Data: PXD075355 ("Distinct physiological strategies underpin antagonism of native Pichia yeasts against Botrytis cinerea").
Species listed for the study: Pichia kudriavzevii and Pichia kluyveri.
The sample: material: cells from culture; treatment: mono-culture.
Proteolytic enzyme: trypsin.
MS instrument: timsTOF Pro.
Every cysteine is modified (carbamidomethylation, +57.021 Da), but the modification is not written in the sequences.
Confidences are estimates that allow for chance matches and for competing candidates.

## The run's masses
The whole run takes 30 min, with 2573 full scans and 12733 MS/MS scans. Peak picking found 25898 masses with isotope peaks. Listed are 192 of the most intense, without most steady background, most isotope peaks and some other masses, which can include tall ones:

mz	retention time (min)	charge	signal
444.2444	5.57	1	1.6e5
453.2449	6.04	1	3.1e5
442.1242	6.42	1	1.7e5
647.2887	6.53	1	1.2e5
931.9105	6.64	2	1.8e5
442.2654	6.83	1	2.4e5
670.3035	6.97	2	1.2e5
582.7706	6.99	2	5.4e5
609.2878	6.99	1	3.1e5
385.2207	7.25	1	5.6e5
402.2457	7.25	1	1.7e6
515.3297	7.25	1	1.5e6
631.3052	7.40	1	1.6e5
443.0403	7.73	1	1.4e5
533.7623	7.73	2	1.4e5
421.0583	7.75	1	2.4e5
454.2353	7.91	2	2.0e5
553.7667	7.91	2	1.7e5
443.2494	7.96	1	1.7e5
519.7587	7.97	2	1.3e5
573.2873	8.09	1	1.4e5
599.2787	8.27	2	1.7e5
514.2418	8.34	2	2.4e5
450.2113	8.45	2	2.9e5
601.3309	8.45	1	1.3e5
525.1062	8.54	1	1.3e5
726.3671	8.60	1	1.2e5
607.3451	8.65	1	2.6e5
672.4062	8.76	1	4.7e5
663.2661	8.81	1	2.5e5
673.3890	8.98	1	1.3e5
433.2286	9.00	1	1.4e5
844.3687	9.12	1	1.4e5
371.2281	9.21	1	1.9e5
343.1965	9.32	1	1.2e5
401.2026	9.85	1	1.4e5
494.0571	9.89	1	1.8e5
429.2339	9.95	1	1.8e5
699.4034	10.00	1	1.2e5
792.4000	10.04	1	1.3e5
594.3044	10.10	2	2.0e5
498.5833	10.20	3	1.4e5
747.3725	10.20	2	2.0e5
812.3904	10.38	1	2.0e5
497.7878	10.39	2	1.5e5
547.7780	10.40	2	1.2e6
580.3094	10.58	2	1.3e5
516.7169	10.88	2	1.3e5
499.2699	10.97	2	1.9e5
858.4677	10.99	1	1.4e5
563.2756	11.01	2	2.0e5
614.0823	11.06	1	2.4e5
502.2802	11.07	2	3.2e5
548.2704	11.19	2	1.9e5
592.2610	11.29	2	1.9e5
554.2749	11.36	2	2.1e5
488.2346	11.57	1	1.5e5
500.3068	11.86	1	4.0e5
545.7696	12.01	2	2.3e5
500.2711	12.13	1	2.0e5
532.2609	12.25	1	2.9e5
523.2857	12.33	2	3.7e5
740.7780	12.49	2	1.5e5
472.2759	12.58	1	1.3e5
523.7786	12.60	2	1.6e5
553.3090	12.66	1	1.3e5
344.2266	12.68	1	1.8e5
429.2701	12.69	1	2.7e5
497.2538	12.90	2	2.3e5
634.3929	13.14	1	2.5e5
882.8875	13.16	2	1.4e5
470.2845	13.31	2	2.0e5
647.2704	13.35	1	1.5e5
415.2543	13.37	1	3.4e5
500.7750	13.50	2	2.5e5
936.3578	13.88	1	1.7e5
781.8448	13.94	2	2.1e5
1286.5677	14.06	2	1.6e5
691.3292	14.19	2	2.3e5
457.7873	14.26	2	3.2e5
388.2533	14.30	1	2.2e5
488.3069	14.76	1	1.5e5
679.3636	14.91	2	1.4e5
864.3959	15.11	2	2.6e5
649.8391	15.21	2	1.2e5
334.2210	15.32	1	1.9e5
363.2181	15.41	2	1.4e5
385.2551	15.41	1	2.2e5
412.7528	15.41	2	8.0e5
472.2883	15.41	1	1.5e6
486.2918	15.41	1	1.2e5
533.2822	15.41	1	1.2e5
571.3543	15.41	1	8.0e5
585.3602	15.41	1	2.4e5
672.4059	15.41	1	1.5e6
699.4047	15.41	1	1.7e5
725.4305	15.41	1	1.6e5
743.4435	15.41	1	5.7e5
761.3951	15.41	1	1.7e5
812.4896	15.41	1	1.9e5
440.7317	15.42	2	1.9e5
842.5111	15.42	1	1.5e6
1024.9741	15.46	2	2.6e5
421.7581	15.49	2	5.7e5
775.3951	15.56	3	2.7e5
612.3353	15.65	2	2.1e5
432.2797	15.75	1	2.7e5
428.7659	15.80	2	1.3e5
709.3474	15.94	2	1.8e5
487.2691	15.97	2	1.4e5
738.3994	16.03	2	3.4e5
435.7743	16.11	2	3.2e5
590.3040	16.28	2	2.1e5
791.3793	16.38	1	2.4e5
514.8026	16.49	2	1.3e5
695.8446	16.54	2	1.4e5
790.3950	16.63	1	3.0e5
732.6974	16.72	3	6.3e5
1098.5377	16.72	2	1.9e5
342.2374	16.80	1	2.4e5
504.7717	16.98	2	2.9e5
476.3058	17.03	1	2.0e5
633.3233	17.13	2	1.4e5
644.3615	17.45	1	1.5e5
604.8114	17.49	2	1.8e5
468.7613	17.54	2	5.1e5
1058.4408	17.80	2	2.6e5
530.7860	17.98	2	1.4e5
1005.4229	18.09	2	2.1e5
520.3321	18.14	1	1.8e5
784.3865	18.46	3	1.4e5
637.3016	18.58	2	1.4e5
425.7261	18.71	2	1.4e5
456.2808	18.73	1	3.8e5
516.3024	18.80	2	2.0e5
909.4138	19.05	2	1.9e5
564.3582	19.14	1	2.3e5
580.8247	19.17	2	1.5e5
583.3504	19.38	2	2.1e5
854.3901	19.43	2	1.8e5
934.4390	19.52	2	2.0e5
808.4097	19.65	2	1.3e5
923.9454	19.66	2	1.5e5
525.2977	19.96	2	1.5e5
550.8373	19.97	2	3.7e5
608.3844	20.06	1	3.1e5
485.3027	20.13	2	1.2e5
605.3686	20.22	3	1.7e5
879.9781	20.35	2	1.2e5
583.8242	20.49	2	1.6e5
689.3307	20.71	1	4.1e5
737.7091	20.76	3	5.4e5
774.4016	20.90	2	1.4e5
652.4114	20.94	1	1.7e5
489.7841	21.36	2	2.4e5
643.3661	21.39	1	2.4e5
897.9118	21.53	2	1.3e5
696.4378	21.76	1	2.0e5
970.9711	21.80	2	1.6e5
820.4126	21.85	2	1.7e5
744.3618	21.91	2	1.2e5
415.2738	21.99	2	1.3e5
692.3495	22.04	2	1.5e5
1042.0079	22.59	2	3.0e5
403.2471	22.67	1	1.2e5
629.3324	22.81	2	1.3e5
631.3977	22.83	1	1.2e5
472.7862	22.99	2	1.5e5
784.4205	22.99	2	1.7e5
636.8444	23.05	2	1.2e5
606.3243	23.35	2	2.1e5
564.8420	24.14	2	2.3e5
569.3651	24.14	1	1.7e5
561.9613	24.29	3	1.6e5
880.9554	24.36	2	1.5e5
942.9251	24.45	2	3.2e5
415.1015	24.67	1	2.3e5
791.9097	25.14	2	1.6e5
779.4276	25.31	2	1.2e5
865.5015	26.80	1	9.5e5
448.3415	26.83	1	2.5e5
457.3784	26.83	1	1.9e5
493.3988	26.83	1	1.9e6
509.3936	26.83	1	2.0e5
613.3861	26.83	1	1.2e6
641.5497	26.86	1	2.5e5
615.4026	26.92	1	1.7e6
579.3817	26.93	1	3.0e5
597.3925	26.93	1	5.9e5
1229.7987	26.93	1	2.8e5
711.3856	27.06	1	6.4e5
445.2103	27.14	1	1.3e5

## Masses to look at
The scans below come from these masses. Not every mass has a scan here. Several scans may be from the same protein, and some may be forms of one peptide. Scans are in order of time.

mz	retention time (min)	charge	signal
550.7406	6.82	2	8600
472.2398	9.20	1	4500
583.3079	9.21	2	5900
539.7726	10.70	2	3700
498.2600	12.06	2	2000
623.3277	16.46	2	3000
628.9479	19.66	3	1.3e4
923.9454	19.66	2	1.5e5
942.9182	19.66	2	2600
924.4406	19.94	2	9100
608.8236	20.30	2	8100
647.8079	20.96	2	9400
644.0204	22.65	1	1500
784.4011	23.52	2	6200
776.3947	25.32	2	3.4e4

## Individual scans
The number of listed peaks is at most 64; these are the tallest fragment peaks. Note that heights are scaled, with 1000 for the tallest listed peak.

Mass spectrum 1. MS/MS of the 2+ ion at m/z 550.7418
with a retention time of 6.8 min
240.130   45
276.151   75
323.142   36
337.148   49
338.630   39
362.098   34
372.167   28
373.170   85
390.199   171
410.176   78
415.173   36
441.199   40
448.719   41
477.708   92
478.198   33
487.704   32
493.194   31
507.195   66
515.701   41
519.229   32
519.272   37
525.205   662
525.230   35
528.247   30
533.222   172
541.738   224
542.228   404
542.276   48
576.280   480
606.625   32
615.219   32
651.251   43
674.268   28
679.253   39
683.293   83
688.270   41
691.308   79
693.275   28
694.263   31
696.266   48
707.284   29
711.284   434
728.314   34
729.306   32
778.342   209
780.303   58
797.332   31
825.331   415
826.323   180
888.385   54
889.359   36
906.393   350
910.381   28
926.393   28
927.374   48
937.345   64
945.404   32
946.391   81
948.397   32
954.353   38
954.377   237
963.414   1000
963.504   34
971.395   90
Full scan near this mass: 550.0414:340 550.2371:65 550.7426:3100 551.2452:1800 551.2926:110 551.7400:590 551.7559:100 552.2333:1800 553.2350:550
Peak annotations: 276.151 = y2 +EK | 390.199 = y3 +N | 576.280 = y4 +W | 691.308 = y5 +D | 778.342 = y6 +S | 906.393 = y7 +Q | 963.414 = y8 +G | 323.142 = b3 +HGQ | 410.176 = b4 +S | 525.205 = b5 +D | 711.284 = b6 +W | 825.331 = b7 +N | 954.377 = b8 +E | 373.170 = y3-NH3 | 674.268 = y5-NH3 | 337.148 = y5-H2O(2+) | 888.385 = y7-H2O | 889.359 = y7-NH3 | 945.404 = y8-H2O | 946.391 = y8-NH3 | 507.195 = b5-H2O | 693.275 = b6-H2O | 694.263 = b6-NH3 | 937.345 = b8-NH3 | 683.293 = a6 | 797.332 = a7 | 541.738 = p-H2O(2+) | 542.228 = p-NH3(2+)
Interpretation: HGQSDWNEK
Conf.: near certain
Alternative assignments: none
Source protein: a variant or close relative of Phosphoglycerate mutase (BOH78_0205, A0A099P7A2)

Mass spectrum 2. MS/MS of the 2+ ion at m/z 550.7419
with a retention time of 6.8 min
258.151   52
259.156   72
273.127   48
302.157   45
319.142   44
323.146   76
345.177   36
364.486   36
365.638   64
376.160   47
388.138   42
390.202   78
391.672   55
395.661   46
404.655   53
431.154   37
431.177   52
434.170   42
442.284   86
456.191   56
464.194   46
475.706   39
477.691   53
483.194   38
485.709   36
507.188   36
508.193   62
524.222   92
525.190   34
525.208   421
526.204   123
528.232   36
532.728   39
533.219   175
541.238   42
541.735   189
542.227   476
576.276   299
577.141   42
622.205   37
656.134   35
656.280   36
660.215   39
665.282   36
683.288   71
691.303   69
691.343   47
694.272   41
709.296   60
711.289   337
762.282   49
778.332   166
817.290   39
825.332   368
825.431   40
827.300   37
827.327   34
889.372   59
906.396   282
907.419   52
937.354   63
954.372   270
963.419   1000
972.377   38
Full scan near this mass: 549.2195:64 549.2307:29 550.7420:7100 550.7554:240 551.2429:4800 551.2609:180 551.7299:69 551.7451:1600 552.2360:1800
The same precursor as scan 1 and at about the same time. Recurring here: scan 1's b7, b8, y3, y4, y5, y6, y7 and y8.
Peak annotations: 390.202 = y3 +NEK | 576.276 = y4 +W | 691.303 = y5 +D | 778.332 = y6 +S | 906.396 = y7 +Q | 963.419 = y8 +G | 323.146 = b3 +HGQ | 525.208 = b5 +SD | 711.289 = b6 +W | 825.332 = b7 +N | 954.372 = b8 +E | 477.691 = b8(2+) | 889.372 = y7-NH3 | 507.188 = b5-H2O | 404.655 = b7-NH3(2+) | 937.354 = b8-NH3 | 683.288 = a6 | 541.735 = p-H2O(2+) | 542.227 = p-NH3(2+)
Interpretation: HGQSDWNEK
Conf.: near certain
Alternative assignments: none
Source protein: a variant or close relative of Phosphoglycerate mutase (BOH78_0205, A0A099P7A2)

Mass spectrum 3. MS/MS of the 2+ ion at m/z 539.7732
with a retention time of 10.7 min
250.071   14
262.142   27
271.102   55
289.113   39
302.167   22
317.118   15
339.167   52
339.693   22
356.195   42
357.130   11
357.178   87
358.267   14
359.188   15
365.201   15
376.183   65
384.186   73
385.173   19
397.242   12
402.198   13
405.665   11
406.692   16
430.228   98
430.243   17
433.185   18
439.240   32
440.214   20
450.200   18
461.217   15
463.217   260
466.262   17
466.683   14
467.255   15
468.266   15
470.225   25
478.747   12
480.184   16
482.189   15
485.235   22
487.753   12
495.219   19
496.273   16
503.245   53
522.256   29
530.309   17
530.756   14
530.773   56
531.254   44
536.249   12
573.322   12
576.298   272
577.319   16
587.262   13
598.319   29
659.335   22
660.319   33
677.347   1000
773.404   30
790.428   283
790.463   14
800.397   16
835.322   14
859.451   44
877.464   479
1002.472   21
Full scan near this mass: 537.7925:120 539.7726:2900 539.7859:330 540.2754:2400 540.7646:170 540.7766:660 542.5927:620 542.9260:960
Peak annotations: 262.142 = y2 +DK | 376.183 = y3 +N | 463.217 = y4 +S | 576.298 = y5 +I | 677.347 = y6 +T | 790.428 = y7 +I | 877.464 = y8 +S | 439.240 = y8(2+) | 289.113 = b3 +SNS | 402.198 = b4 +I | 503.245 = b5 +T | 659.335 = y6-H2O | 660.319 = y6-NH3 | 773.404 = y7-NH3 | 859.451 = y8-H2O | 430.228 = y8-H2O(2+) | 271.102 = b3-H2O | 384.186 = b4-H2O | 385.173 = b4-NH3 | 485.235 = b5-H2O | 598.319 = b6-H2O | 530.773 = p-H2O(2+) | 531.254 = p-NH3(2+)
Interpretation: SNSITISNDK
Conf.: near certain
Alternative assignments: none
Source protein: Endoplasmic reticulum chaperone BiP (CAS74_002727, A0A099P3V3)

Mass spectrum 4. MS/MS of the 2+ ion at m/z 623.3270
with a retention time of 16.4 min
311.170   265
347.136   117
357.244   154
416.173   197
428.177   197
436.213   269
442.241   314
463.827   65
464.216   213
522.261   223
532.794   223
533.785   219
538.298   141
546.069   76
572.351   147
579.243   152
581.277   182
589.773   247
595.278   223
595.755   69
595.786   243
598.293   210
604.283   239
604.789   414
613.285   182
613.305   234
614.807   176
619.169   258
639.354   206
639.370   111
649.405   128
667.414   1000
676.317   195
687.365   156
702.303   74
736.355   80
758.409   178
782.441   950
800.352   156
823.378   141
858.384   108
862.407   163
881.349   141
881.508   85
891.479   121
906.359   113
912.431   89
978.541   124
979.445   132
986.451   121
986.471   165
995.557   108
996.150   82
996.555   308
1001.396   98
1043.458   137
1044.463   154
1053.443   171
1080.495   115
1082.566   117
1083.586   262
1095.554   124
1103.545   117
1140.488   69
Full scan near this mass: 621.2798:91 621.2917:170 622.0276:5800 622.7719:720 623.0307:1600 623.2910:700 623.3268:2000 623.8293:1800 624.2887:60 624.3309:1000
Peak annotations: 357.244 = y3 +LPK | 667.414 = y6 +PNV | 782.441 = y7 +D | 881.508 = y8 +V | 995.557 = y9 +N | 1082.566 = y10 +S | 464.216 = b4 | 579.243 = b5 +D | 978.541 = y9-NH3 | 532.794 = y10-H2O(2+) | 347.136 = b3-H2O | 614.807 = p-NH3(2+) | 311.170 = int(PNV)
Interpretation: YSNVDPNVLPK
Conf.: near certain
Alternative assignments: none
Source protein: Phosphoglycerate mutase (BOH78_0205, A0A099P7A2)

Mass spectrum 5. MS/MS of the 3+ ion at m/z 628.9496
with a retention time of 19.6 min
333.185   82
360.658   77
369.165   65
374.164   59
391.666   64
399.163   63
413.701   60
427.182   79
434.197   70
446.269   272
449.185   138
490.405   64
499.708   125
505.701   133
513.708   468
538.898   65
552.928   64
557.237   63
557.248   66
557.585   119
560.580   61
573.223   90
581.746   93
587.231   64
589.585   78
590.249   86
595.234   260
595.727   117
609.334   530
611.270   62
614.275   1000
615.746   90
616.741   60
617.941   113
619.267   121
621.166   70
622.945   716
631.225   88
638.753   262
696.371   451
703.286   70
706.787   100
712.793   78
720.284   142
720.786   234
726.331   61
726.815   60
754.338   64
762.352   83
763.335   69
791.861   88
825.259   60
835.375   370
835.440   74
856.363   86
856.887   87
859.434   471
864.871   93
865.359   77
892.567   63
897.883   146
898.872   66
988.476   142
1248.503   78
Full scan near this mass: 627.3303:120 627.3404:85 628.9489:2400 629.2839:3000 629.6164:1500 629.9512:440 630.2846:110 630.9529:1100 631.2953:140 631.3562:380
Peak annotations: 333.185 = y3 +SAR | 446.269 = y4 +I | 609.334 = y5 +Y | 696.371 = y6 +S | 859.434 = y7 +Y | 988.476 = y8 +E | 791.861 = y13(2+) | 835.375 = y14(2+) +S | 726.815 = y12-NH3(2+) | 622.945 = p-H2O(3+)
Interpretation: TNSLISQDEYSYISAR plus a potassium ion in place of a proton (+37.956 Da), site not determined
Conf.: very likely
Alternative assignments: none
Source protein: Lysophospholipase (DAPK24_053090, A0AAV5RBU4)

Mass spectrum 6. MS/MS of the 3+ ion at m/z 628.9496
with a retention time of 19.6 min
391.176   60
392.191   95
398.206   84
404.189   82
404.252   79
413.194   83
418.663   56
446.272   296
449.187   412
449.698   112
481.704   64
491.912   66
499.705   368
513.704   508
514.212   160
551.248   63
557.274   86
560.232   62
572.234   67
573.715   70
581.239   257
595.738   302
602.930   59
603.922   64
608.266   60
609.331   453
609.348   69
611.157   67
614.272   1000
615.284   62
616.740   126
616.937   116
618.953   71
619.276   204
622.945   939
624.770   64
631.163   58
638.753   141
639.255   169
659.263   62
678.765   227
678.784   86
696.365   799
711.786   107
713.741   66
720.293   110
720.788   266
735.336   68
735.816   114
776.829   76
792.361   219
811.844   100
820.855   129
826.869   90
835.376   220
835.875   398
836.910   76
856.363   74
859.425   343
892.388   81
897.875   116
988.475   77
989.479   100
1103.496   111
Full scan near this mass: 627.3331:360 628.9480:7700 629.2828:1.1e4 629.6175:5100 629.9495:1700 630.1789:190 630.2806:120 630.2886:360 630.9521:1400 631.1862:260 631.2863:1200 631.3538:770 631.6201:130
Peak annotations: no assignments
Interpretation: no peptide assigned

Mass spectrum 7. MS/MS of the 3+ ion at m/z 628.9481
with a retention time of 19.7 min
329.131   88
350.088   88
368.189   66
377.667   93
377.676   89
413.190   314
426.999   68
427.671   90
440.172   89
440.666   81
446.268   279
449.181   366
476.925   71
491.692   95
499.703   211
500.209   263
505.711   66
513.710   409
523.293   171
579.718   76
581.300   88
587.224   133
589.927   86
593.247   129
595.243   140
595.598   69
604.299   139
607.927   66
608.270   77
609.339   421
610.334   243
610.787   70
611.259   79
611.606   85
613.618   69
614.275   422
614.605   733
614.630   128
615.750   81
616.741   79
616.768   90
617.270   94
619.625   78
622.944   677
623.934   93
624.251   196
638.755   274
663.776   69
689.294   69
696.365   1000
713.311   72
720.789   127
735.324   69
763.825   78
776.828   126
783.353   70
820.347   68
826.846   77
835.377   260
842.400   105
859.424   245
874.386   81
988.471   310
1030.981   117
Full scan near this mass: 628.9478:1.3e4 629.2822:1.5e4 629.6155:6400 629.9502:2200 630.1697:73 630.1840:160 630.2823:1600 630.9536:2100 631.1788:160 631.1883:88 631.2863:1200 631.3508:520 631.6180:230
Peak annotations: 446.268 = y4 | 609.339 = y5 +Y | 696.365 = y6 +S | 859.424 = y7 +Y | 988.471 = y8 +E | 735.324 = y12(2+) | 835.377 = y14(2+) +SL | 842.400 = y7-NH3 | 783.353 = y13-NH3(2+) | 826.846 = y14-NH3(2+) | 622.944 = p-H2O(3+)
Interpretation: TNSLISQDEYSYISAR with a calcium ion in place of two protons (+37.947 Da); the site is not settled
Conf.: toss-up
Alternative assignments: none
Source protein: Lysophospholipase (DAPK24_053090, A0AAV5RBU4), if the peptide is right

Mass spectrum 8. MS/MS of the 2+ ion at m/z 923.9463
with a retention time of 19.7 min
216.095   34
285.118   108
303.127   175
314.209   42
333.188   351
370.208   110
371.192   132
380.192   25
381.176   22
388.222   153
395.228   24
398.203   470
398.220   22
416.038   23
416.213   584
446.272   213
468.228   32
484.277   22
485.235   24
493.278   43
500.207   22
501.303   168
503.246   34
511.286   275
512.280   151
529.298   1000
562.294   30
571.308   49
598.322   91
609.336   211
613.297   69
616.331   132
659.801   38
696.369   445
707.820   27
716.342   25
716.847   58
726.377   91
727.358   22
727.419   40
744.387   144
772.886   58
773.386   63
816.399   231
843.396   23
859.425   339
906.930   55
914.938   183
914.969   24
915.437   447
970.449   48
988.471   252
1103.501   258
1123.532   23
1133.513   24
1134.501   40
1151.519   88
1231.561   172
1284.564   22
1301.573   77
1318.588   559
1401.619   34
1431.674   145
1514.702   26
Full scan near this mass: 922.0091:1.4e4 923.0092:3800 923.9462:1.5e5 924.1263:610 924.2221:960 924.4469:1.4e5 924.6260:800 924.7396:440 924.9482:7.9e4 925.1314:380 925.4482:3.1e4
Against scan 5, this peptide measures about 37.95 Da lighter. Shared peaks include scan 5's y3, y4, y5 and y6. Moved by the same mass, divided by the ion's charge: scan 5's y13(2+) to 772.886, y14(2+) to 816.399.
Peak annotations: 333.188 = y3 +SAR | 446.272 = y4 +I | 609.336 = y5 +Y | 696.369 = y6 +S | 1103.501 = y9 +DEY | 1231.561 = y10 +Q | 1318.588 = y11 +S | 659.801 = y11(2+) | 1431.674 = y12 +I | 716.342 = y12(2+) | 772.886 = y13(2+) +L | 816.399 = y14(2+) +S | 216.095 = b2 +TN | 303.127 = b3 +S | 416.213 = b4 +L | 529.298 = b5 +I | 616.331 = b6 +S | 744.387 = b7 +Q | 859.425 = b8 +D | 1151.519 = b10 +EY | 1401.619 = b12 +SY | 1514.702 = b13 +I | 1301.573 = y11-NH3 | 707.820 = y12-NH3(2+) | 285.118 = b3-H2O | 398.203 = b4-H2O | 511.286 = b5-H2O | 598.322 = b6-H2O | 726.377 = b7-H2O | 727.358 = b7-NH3 | 970.449 = b9-H2O | 1133.513 = b10-H2O | 1134.501 = b10-NH3 | 388.222 = a4 | 501.303 = a5 | 1123.532 = a10 | 914.938 = p-H2O(2+) | 915.437 = p-NH3(2+) | 314.209 = int(SLI) | 773.386 = y13(2+) M+1
Interpretation: TNSLISQDEYSYISAR
Conf.: near certain
Alternative assignments: none
Source protein: Lysophospholipase (DAPK24_053090, A0AAV5RBU4)

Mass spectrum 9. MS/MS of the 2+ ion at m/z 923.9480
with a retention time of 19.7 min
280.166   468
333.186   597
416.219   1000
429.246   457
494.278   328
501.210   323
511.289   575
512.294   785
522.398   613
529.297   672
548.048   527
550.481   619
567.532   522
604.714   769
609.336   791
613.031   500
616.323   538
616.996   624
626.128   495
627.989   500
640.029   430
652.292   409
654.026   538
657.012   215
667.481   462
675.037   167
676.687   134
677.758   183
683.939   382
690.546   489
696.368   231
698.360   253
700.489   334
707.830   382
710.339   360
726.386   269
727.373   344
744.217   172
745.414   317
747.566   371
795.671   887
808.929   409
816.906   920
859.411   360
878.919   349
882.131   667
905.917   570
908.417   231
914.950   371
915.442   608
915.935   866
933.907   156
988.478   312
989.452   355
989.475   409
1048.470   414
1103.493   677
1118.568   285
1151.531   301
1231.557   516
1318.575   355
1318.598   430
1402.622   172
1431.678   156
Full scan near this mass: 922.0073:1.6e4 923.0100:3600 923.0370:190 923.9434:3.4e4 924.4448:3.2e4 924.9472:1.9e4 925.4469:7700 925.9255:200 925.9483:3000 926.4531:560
Same precursor as scan 8 and at about the same time. Shared peaks include that scan's b10, y3, y5, y6, y9, y10, y11 and y12.
Peak annotations: 333.186 = y3 +SAR | 609.336 = y5 +YI | 696.368 = y6 +S | 1103.493 = y9 +DEY | 1231.557 = y10 +Q | 1318.598 = y11 +S | 1431.678 = y12 +I | 416.219 = b4 | 529.297 = b5 +I | 616.323 = b6 +S | 859.411 = b8 +QD | 988.478 = b9 +E | 1151.531 = b10 +Y | 429.246 = y4-NH3 | 707.830 = y12-NH3(2+) | 511.289 = b5-H2O | 726.386 = b7-H2O | 727.373 = b7-NH3 | 914.950 = p-H2O(2+) | 915.442 = p-NH3(2+)
Interpretation: TNSLISQDEYSYISAR
Conf.: near certain
Alternative assignments: none
Source protein: Lysophospholipase (DAPK24_053090, A0AAV5RBU4)

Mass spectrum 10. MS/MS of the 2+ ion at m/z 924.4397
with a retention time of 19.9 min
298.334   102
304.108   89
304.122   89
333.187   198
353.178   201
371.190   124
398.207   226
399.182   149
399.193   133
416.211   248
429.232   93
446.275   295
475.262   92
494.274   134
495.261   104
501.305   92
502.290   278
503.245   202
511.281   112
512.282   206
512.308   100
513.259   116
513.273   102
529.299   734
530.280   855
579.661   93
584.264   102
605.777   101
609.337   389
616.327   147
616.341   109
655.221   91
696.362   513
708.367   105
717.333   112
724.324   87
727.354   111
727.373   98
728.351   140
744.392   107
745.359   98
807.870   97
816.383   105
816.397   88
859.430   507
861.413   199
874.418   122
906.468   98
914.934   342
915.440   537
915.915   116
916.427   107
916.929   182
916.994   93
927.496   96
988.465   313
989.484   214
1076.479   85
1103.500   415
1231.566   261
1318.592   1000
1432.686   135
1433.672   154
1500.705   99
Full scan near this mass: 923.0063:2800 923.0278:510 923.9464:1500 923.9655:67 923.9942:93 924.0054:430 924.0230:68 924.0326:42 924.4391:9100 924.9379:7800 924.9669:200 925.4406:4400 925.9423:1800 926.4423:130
Peak annotations: 333.187 = y3 +SAR | 446.275 = y4 +I | 609.337 = y5 +Y | 696.362 = y6 +S | 1103.500 = y9 +DEY | 1231.566 = y10 +Q | 1318.592 = y11 +S | 816.397 = y14(2+) +SLI | 416.211 = b4 | 529.299 = b5 +I | 616.327 = b6 +S | 744.392 = b7 +Q | 859.430 = b8 +D | 988.465 = b9 +E | 807.870 = y14-NH3(2+) | 398.207 = b4-H2O | 399.193 = b4-NH3 | 511.281 = b5-H2O | 727.354 = b7-NH3 | 501.305 = a5 | 914.934 = p-H2O(2+) | 915.440 = p-NH3(2+) | 512.282 = b5-H2O M+1 | 728.351 = b7-NH3 M+1
Interpretation: TNSLISQDEYSYISAR selected as M+1
Conf.: very likely
Alternative assignments: none
Source protein: Lysophospholipase (DAPK24_053090, A0AAV5RBU4)

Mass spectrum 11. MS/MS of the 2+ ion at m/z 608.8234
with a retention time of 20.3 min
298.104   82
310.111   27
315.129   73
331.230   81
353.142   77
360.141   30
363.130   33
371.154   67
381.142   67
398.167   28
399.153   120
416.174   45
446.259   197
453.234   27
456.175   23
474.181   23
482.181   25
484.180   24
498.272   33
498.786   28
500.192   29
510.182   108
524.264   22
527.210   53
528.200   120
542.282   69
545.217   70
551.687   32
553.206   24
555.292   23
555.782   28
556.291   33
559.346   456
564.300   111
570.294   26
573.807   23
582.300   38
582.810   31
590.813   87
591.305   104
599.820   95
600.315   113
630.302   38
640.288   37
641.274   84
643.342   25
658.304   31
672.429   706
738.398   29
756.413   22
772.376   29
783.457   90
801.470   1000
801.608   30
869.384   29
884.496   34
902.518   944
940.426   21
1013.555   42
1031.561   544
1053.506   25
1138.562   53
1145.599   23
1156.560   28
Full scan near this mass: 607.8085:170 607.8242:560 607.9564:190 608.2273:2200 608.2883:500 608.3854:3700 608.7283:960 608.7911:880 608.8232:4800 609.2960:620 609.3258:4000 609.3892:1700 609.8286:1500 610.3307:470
Peak annotations: 331.230 = y3 +AIK | 446.259 = y4 +D | 559.346 = y5 +L | 672.429 = y6 +I | 801.470 = y7 +E | 902.518 = y8 +T | 1031.561 = y9 +E | 1145.599 = y10 +N | 315.129 = b3 +ANE | 416.174 = b4 +T | 545.217 = b5 +E | 658.304 = b6 +I | 783.457 = y7-H2O | 884.496 = y8-H2O | 1013.555 = y9-H2O | 564.300 = y10-H2O(2+) | 298.104 = b3-NH3 | 398.167 = b4-H2O | 399.153 = b4-NH3 | 527.210 = b5-H2O | 528.200 = b5-NH3 | 640.288 = b6-H2O | 641.274 = b6-NH3 | 869.384 = b8-NH3 | 940.426 = b9-NH3 | 1053.506 = b10-NH3 | 599.820 = p-H2O(2+) | 600.315 = p-NH3(2+) | 360.141 = int(ETE) | 474.181 = int(NETE)
Interpretation: ANETEILDAIK
Conf.: near certain
Alternative assignments: none
Source protein: ATP synthase subunit alpha (DAPK24_019300, A0AAV5R1Q4)

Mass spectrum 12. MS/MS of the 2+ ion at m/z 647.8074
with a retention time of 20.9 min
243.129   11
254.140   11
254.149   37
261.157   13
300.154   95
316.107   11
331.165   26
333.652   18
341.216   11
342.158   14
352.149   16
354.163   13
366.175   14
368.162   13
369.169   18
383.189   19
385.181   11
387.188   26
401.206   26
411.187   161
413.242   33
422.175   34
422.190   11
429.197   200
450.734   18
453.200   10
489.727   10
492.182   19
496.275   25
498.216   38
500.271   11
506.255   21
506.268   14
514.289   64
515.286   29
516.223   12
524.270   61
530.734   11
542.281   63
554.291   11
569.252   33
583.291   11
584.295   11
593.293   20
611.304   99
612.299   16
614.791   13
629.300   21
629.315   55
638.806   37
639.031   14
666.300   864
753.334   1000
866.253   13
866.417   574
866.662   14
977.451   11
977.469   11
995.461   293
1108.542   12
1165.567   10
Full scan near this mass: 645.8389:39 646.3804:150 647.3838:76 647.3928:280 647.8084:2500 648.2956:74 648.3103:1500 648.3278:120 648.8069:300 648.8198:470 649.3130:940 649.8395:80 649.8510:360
Peak annotations: 422.175 = y3 +CSR | 569.252 = y4 +F | 666.300 = y5 +P | 333.652 = y5(2+) | 753.334 = y6 +S | 866.417 = y7 +L | 995.461 = y8 +E | 1108.542 = y9 +I | 1165.567 = y10 +G | 583.291 = y10(2+) | 300.154 = b3 +EGI | 429.197 = b4 +E | 542.281 = b5 +L | 629.315 = b6 +S | 368.162 = y6-H2O(2+) | 977.451 = y8-H2O | 411.187 = b4-H2O | 524.270 = b5-H2O | 611.304 = b6-H2O | 514.289 = a5 | 638.806 = p-H2O(2+) | 413.242 = int(GIEL)
Interpretation: EGIELSPFCSR
Conf.: near certain
Alternative assignments: none
Source protein: Lysophospholipase (DAPK24_053090, A0AAV5RBU4)

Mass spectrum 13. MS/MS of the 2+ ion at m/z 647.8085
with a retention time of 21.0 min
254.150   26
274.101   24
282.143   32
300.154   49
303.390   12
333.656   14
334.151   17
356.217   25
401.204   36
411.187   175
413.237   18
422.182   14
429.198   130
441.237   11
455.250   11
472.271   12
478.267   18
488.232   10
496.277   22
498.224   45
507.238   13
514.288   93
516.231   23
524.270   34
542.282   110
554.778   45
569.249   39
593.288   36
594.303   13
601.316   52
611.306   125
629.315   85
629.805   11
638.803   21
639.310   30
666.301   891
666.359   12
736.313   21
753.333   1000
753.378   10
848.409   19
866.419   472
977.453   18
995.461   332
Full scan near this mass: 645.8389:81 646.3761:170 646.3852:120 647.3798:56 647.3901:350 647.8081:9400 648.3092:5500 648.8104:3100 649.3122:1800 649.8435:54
The same precursor as scan 12 and at about the same time. Recurring here: scan 12's b6, y3, y4, y5, y5(2+), y6, y7 and y8.
Peak annotations: 422.182 = y3 +CSR | 569.249 = y4 +F | 666.301 = y5 +P | 333.656 = y5(2+) | 753.333 = y6 +S | 866.419 = y7 +L | 995.461 = y8 +E | 554.778 = y9(2+) +I | 300.154 = b3 +EGI | 429.198 = b4 +E | 542.282 = b5 +L | 629.315 = b6 +S | 736.313 = y6-NH3 | 848.409 = y7-H2O | 977.453 = y8-H2O | 282.143 = b3-H2O | 411.187 = b4-H2O | 524.270 = b5-H2O | 611.306 = b6-H2O | 401.204 = a4 | 514.288 = a5 | 601.316 = a6 | 638.803 = p-H2O(2+) | 356.217 = int(IEL) | 413.237 = int(GIEL) | 639.310 = p-H2O(2+) M+1
Interpretation: EGIELSPFCSR
Conf.: near certain
Alternative assignments: none
Source protein: Lysophospholipase (DAPK24_053090, A0AAV5RBU4)

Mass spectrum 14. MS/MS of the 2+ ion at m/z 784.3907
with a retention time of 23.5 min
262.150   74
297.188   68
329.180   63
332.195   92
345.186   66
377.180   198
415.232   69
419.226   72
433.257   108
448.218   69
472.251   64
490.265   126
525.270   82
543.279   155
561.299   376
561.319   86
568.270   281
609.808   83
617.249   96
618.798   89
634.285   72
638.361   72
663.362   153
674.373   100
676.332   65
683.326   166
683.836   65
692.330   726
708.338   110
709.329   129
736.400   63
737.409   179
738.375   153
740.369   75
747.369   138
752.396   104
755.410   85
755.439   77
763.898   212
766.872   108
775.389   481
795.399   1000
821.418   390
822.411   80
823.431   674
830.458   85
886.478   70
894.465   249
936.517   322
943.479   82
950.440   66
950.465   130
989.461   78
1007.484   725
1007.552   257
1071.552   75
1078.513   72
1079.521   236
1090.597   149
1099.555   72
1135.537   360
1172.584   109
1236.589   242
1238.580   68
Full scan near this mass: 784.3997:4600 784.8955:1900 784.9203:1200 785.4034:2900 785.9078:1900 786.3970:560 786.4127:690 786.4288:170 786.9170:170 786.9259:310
Peak annotations: 262.150 = y2 +SR | 377.180 = y3 +D | 708.338 = y6 +M[Oxidation]AL | 821.418 = y7 +L | 950.465 = y8 +E | 1135.537 = y11 +GAG | 568.270 = y11(2+) | 1236.589 = y12 +T | 618.798 = y12(2+) | 692.330 = y13(2+) +F | 332.195 = b3 +ALF | 490.265 = b5 +TG | 561.299 = b6 +A | 747.369 = b8 +GE | 1007.484 = b10 +LM[Oxidation] | 1078.513 = b11 +A | 543.279 = y5-H2O | 943.479 = y9-CH4SO | 1172.584 = y12-CH4SO | 683.326 = y13-H2O(2+) | 740.369 = y14-NH3(2+) | 415.232 = b4-H2O | 472.251 = b5-H2O | 989.461 = b10-H2O | 752.396 = p-CH4SO(2+) | 775.389 = p-H2O(2+) | 419.226 = int(LFTG)
Interpretation: ALFTGAGELM[Oxidation]ALDSR
Conf.: near certain
Alternative assignments: none
Source protein: Lysophospholipase (DAPK24_053090, A0AAV5RBU4)
Probably mixed in: SSISSVLVGSEALYR, charge 2, m/z 784.42; its peaks: 674.373 = b7 | 738.375 = y6 | 795.399 = y7 | 830.458 = b9 | 894.465 = y8 | 1007.552 = y9

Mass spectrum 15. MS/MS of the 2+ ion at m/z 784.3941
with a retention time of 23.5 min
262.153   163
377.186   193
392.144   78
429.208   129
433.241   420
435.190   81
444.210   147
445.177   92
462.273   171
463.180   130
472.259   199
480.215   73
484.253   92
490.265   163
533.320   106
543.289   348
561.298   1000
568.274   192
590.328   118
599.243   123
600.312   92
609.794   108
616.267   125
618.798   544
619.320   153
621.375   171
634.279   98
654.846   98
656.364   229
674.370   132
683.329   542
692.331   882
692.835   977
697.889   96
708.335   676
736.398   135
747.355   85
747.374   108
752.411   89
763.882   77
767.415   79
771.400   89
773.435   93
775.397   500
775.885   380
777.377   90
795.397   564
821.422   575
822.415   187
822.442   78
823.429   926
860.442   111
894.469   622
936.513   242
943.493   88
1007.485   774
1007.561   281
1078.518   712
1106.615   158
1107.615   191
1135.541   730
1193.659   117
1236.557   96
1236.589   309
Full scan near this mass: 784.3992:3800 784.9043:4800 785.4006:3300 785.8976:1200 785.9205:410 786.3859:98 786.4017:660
The same precursor as scan 14 and at about the same time. Recurring here: that scan's y2, y6, y7, y11, y11(2+), y12, y12(2+) and y13(2+).
Peak annotations: 262.153 = y2 +SR | 708.335 = y6 | 821.422 = y7 +L | 1135.541 = y11 | 568.274 = y11(2+) | 1236.589 = y12 +T | 618.798 = y12(2+) | 692.331 = y13(2+) +F | 433.241 = b4 | 490.265 = b5 +G | 561.298 = b6 +A | 747.374 = b8 +GE | 860.442 = b9 +L | 1007.485 = b10 +M[Oxidation] | 1078.518 = b11 +A | 609.794 = y12-H2O(2+) | 683.329 = y13-H2O(2+) | 472.259 = b5-H2O | 543.289 = b6-H2O | 600.312 = b7-H2O | 943.493 = b10-CH4SO | 462.273 = a5 | 775.885 = p-NH3(2+) | 692.835 = y13(2+) M+1
Interpretation: ALFTGAGELM[Oxidation]ALDSR
Conf.: near certain
Alternative assignments: none
Source protein: Lysophospholipase (DAPK24_053090, A0AAV5RBU4)
Probably mixed in: SSISSVLVGSEALYR, charge 2, m/z 784.42; its peaks: 674.370 = b7 | 773.435 = b8 | 795.397 = y7 | 894.469 = y8 | 1106.615 = y10 | 1193.659 = y11

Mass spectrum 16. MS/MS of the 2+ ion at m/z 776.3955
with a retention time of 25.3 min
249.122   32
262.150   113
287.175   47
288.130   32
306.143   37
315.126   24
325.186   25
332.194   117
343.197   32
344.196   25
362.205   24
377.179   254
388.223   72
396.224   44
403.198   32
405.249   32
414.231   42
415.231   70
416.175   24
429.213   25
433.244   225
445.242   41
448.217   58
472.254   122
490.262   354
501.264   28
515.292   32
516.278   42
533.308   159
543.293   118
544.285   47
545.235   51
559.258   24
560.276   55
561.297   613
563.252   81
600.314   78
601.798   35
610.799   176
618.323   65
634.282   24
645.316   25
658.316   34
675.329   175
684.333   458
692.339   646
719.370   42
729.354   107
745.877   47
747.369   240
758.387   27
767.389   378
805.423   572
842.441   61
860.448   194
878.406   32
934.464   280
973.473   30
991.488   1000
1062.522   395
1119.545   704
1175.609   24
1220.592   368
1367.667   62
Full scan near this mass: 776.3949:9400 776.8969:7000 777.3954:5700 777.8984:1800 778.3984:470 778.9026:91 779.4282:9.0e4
Compared with scan 14, the neutral mass is about 15.99 Da lighter. Shared peaks include that scan's b3, b5, b6, b8, y2 and y3. Shifted by that mass: scan 14's b10 to 991.488, b11 to 1062.522, y6 to 692.339, y7 to 805.423, y8 to 934.464.
Peak annotations: 262.150 = y2 +SR | 377.179 = y3 +D | 692.339 = y6 +MAL | 805.423 = y7 +L | 934.464 = y8 +E | 1119.545 = y11 +GAG | 560.276 = y11(2+) | 1220.592 = y12 +T | 610.799 = y12(2+) | 1367.667 = y13 +F | 684.333 = y13(2+) | 332.194 = b3 +ALF | 433.244 = b4 +T | 490.262 = b5 +G | 561.297 = b6 +A | 618.323 = b7 +G | 747.369 = b8 +E | 860.448 = b9 +L | 991.488 = b10 +M | 1062.522 = b11 +A | 1175.609 = b12 +L | 601.798 = y12-H2O(2+) | 675.329 = y13-H2O(2+) | 415.231 = b4-H2O | 472.254 = b5-H2O | 543.293 = b6-H2O | 600.314 = b7-H2O | 729.354 = b8-H2O | 842.441 = b9-H2O | 973.473 = b10-H2O | 405.249 = a4 | 533.308 = a6 | 719.370 = a8 | 767.389 = p-H2O(2+) | 249.122 = int(FT) | 306.143 = int(FTG) | 344.196 = int(LFT-H2O) | 362.205 = int(LFT)
Interpretation: ALFTGAGELMALDSR
Conf.: near certain
Alternative assignments: none
Source protein: Lysophospholipase (DAPK24_053090, A0AAV5RBU4)

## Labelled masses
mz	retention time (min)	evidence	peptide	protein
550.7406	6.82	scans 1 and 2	HGQSDWNEK	a variant or close relative of Phosphoglycerate mutase (A0A099P7A2)
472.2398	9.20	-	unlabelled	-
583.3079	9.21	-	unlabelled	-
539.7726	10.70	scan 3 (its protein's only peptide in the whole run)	SNSITISNDK	Endoplasmic reticulum chaperone BiP (A0A099P3V3) (rests on one peptide)
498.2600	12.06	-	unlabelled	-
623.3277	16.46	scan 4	YSNVDPNVLPK	Phosphoglycerate mutase (A0A099P7A2)
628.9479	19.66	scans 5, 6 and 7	TNSLISQDEYSYISAR with a potassium ion in place of a proton (+37.956 Da); the site is not settled	Lysophospholipase (A0AAV5RBU4)
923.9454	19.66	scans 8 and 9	TNSLISQDEYSYISAR	Lysophospholipase (A0AAV5RBU4)
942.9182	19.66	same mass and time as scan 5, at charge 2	TNSLISQDEYSYISAR with a potassium ion in place of a proton (+37.956 Da) (unlocalised)	Lysophospholipase (A0AAV5RBU4)
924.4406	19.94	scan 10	TNSLISQDEYSYISAR selected as M+1	Lysophospholipase (A0AAV5RBU4)
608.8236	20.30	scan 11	ANETEILDAIK	ATP synthase subunit alpha (A0AAV5R1Q4)
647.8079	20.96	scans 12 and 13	EGIELSPFCSR	Lysophospholipase (A0AAV5RBU4)
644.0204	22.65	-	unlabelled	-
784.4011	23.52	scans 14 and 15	ALFTGAGELM[Oxidation]ALDSR	Lysophospholipase (A0AAV5RBU4)
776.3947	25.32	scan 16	ALFTGAGELMALDSR	Lysophospholipase (A0AAV5RBU4)

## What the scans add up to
- Scans 1, 2 and 4: 2 peptides of Phosphoglycerate mutase (BOH78_0205, A0A099P7A2) or of its close relatives.
- Scans 5, 8, 9, 10, 12, 13, 14, 15 and 16: 3 peptides of Lysophospholipase (DAPK24_053090, A0AAV5RBU4). These scans cover residues 63-78, 128-142 and 592-602 of its 667 residues. Scan 7 may belong here too.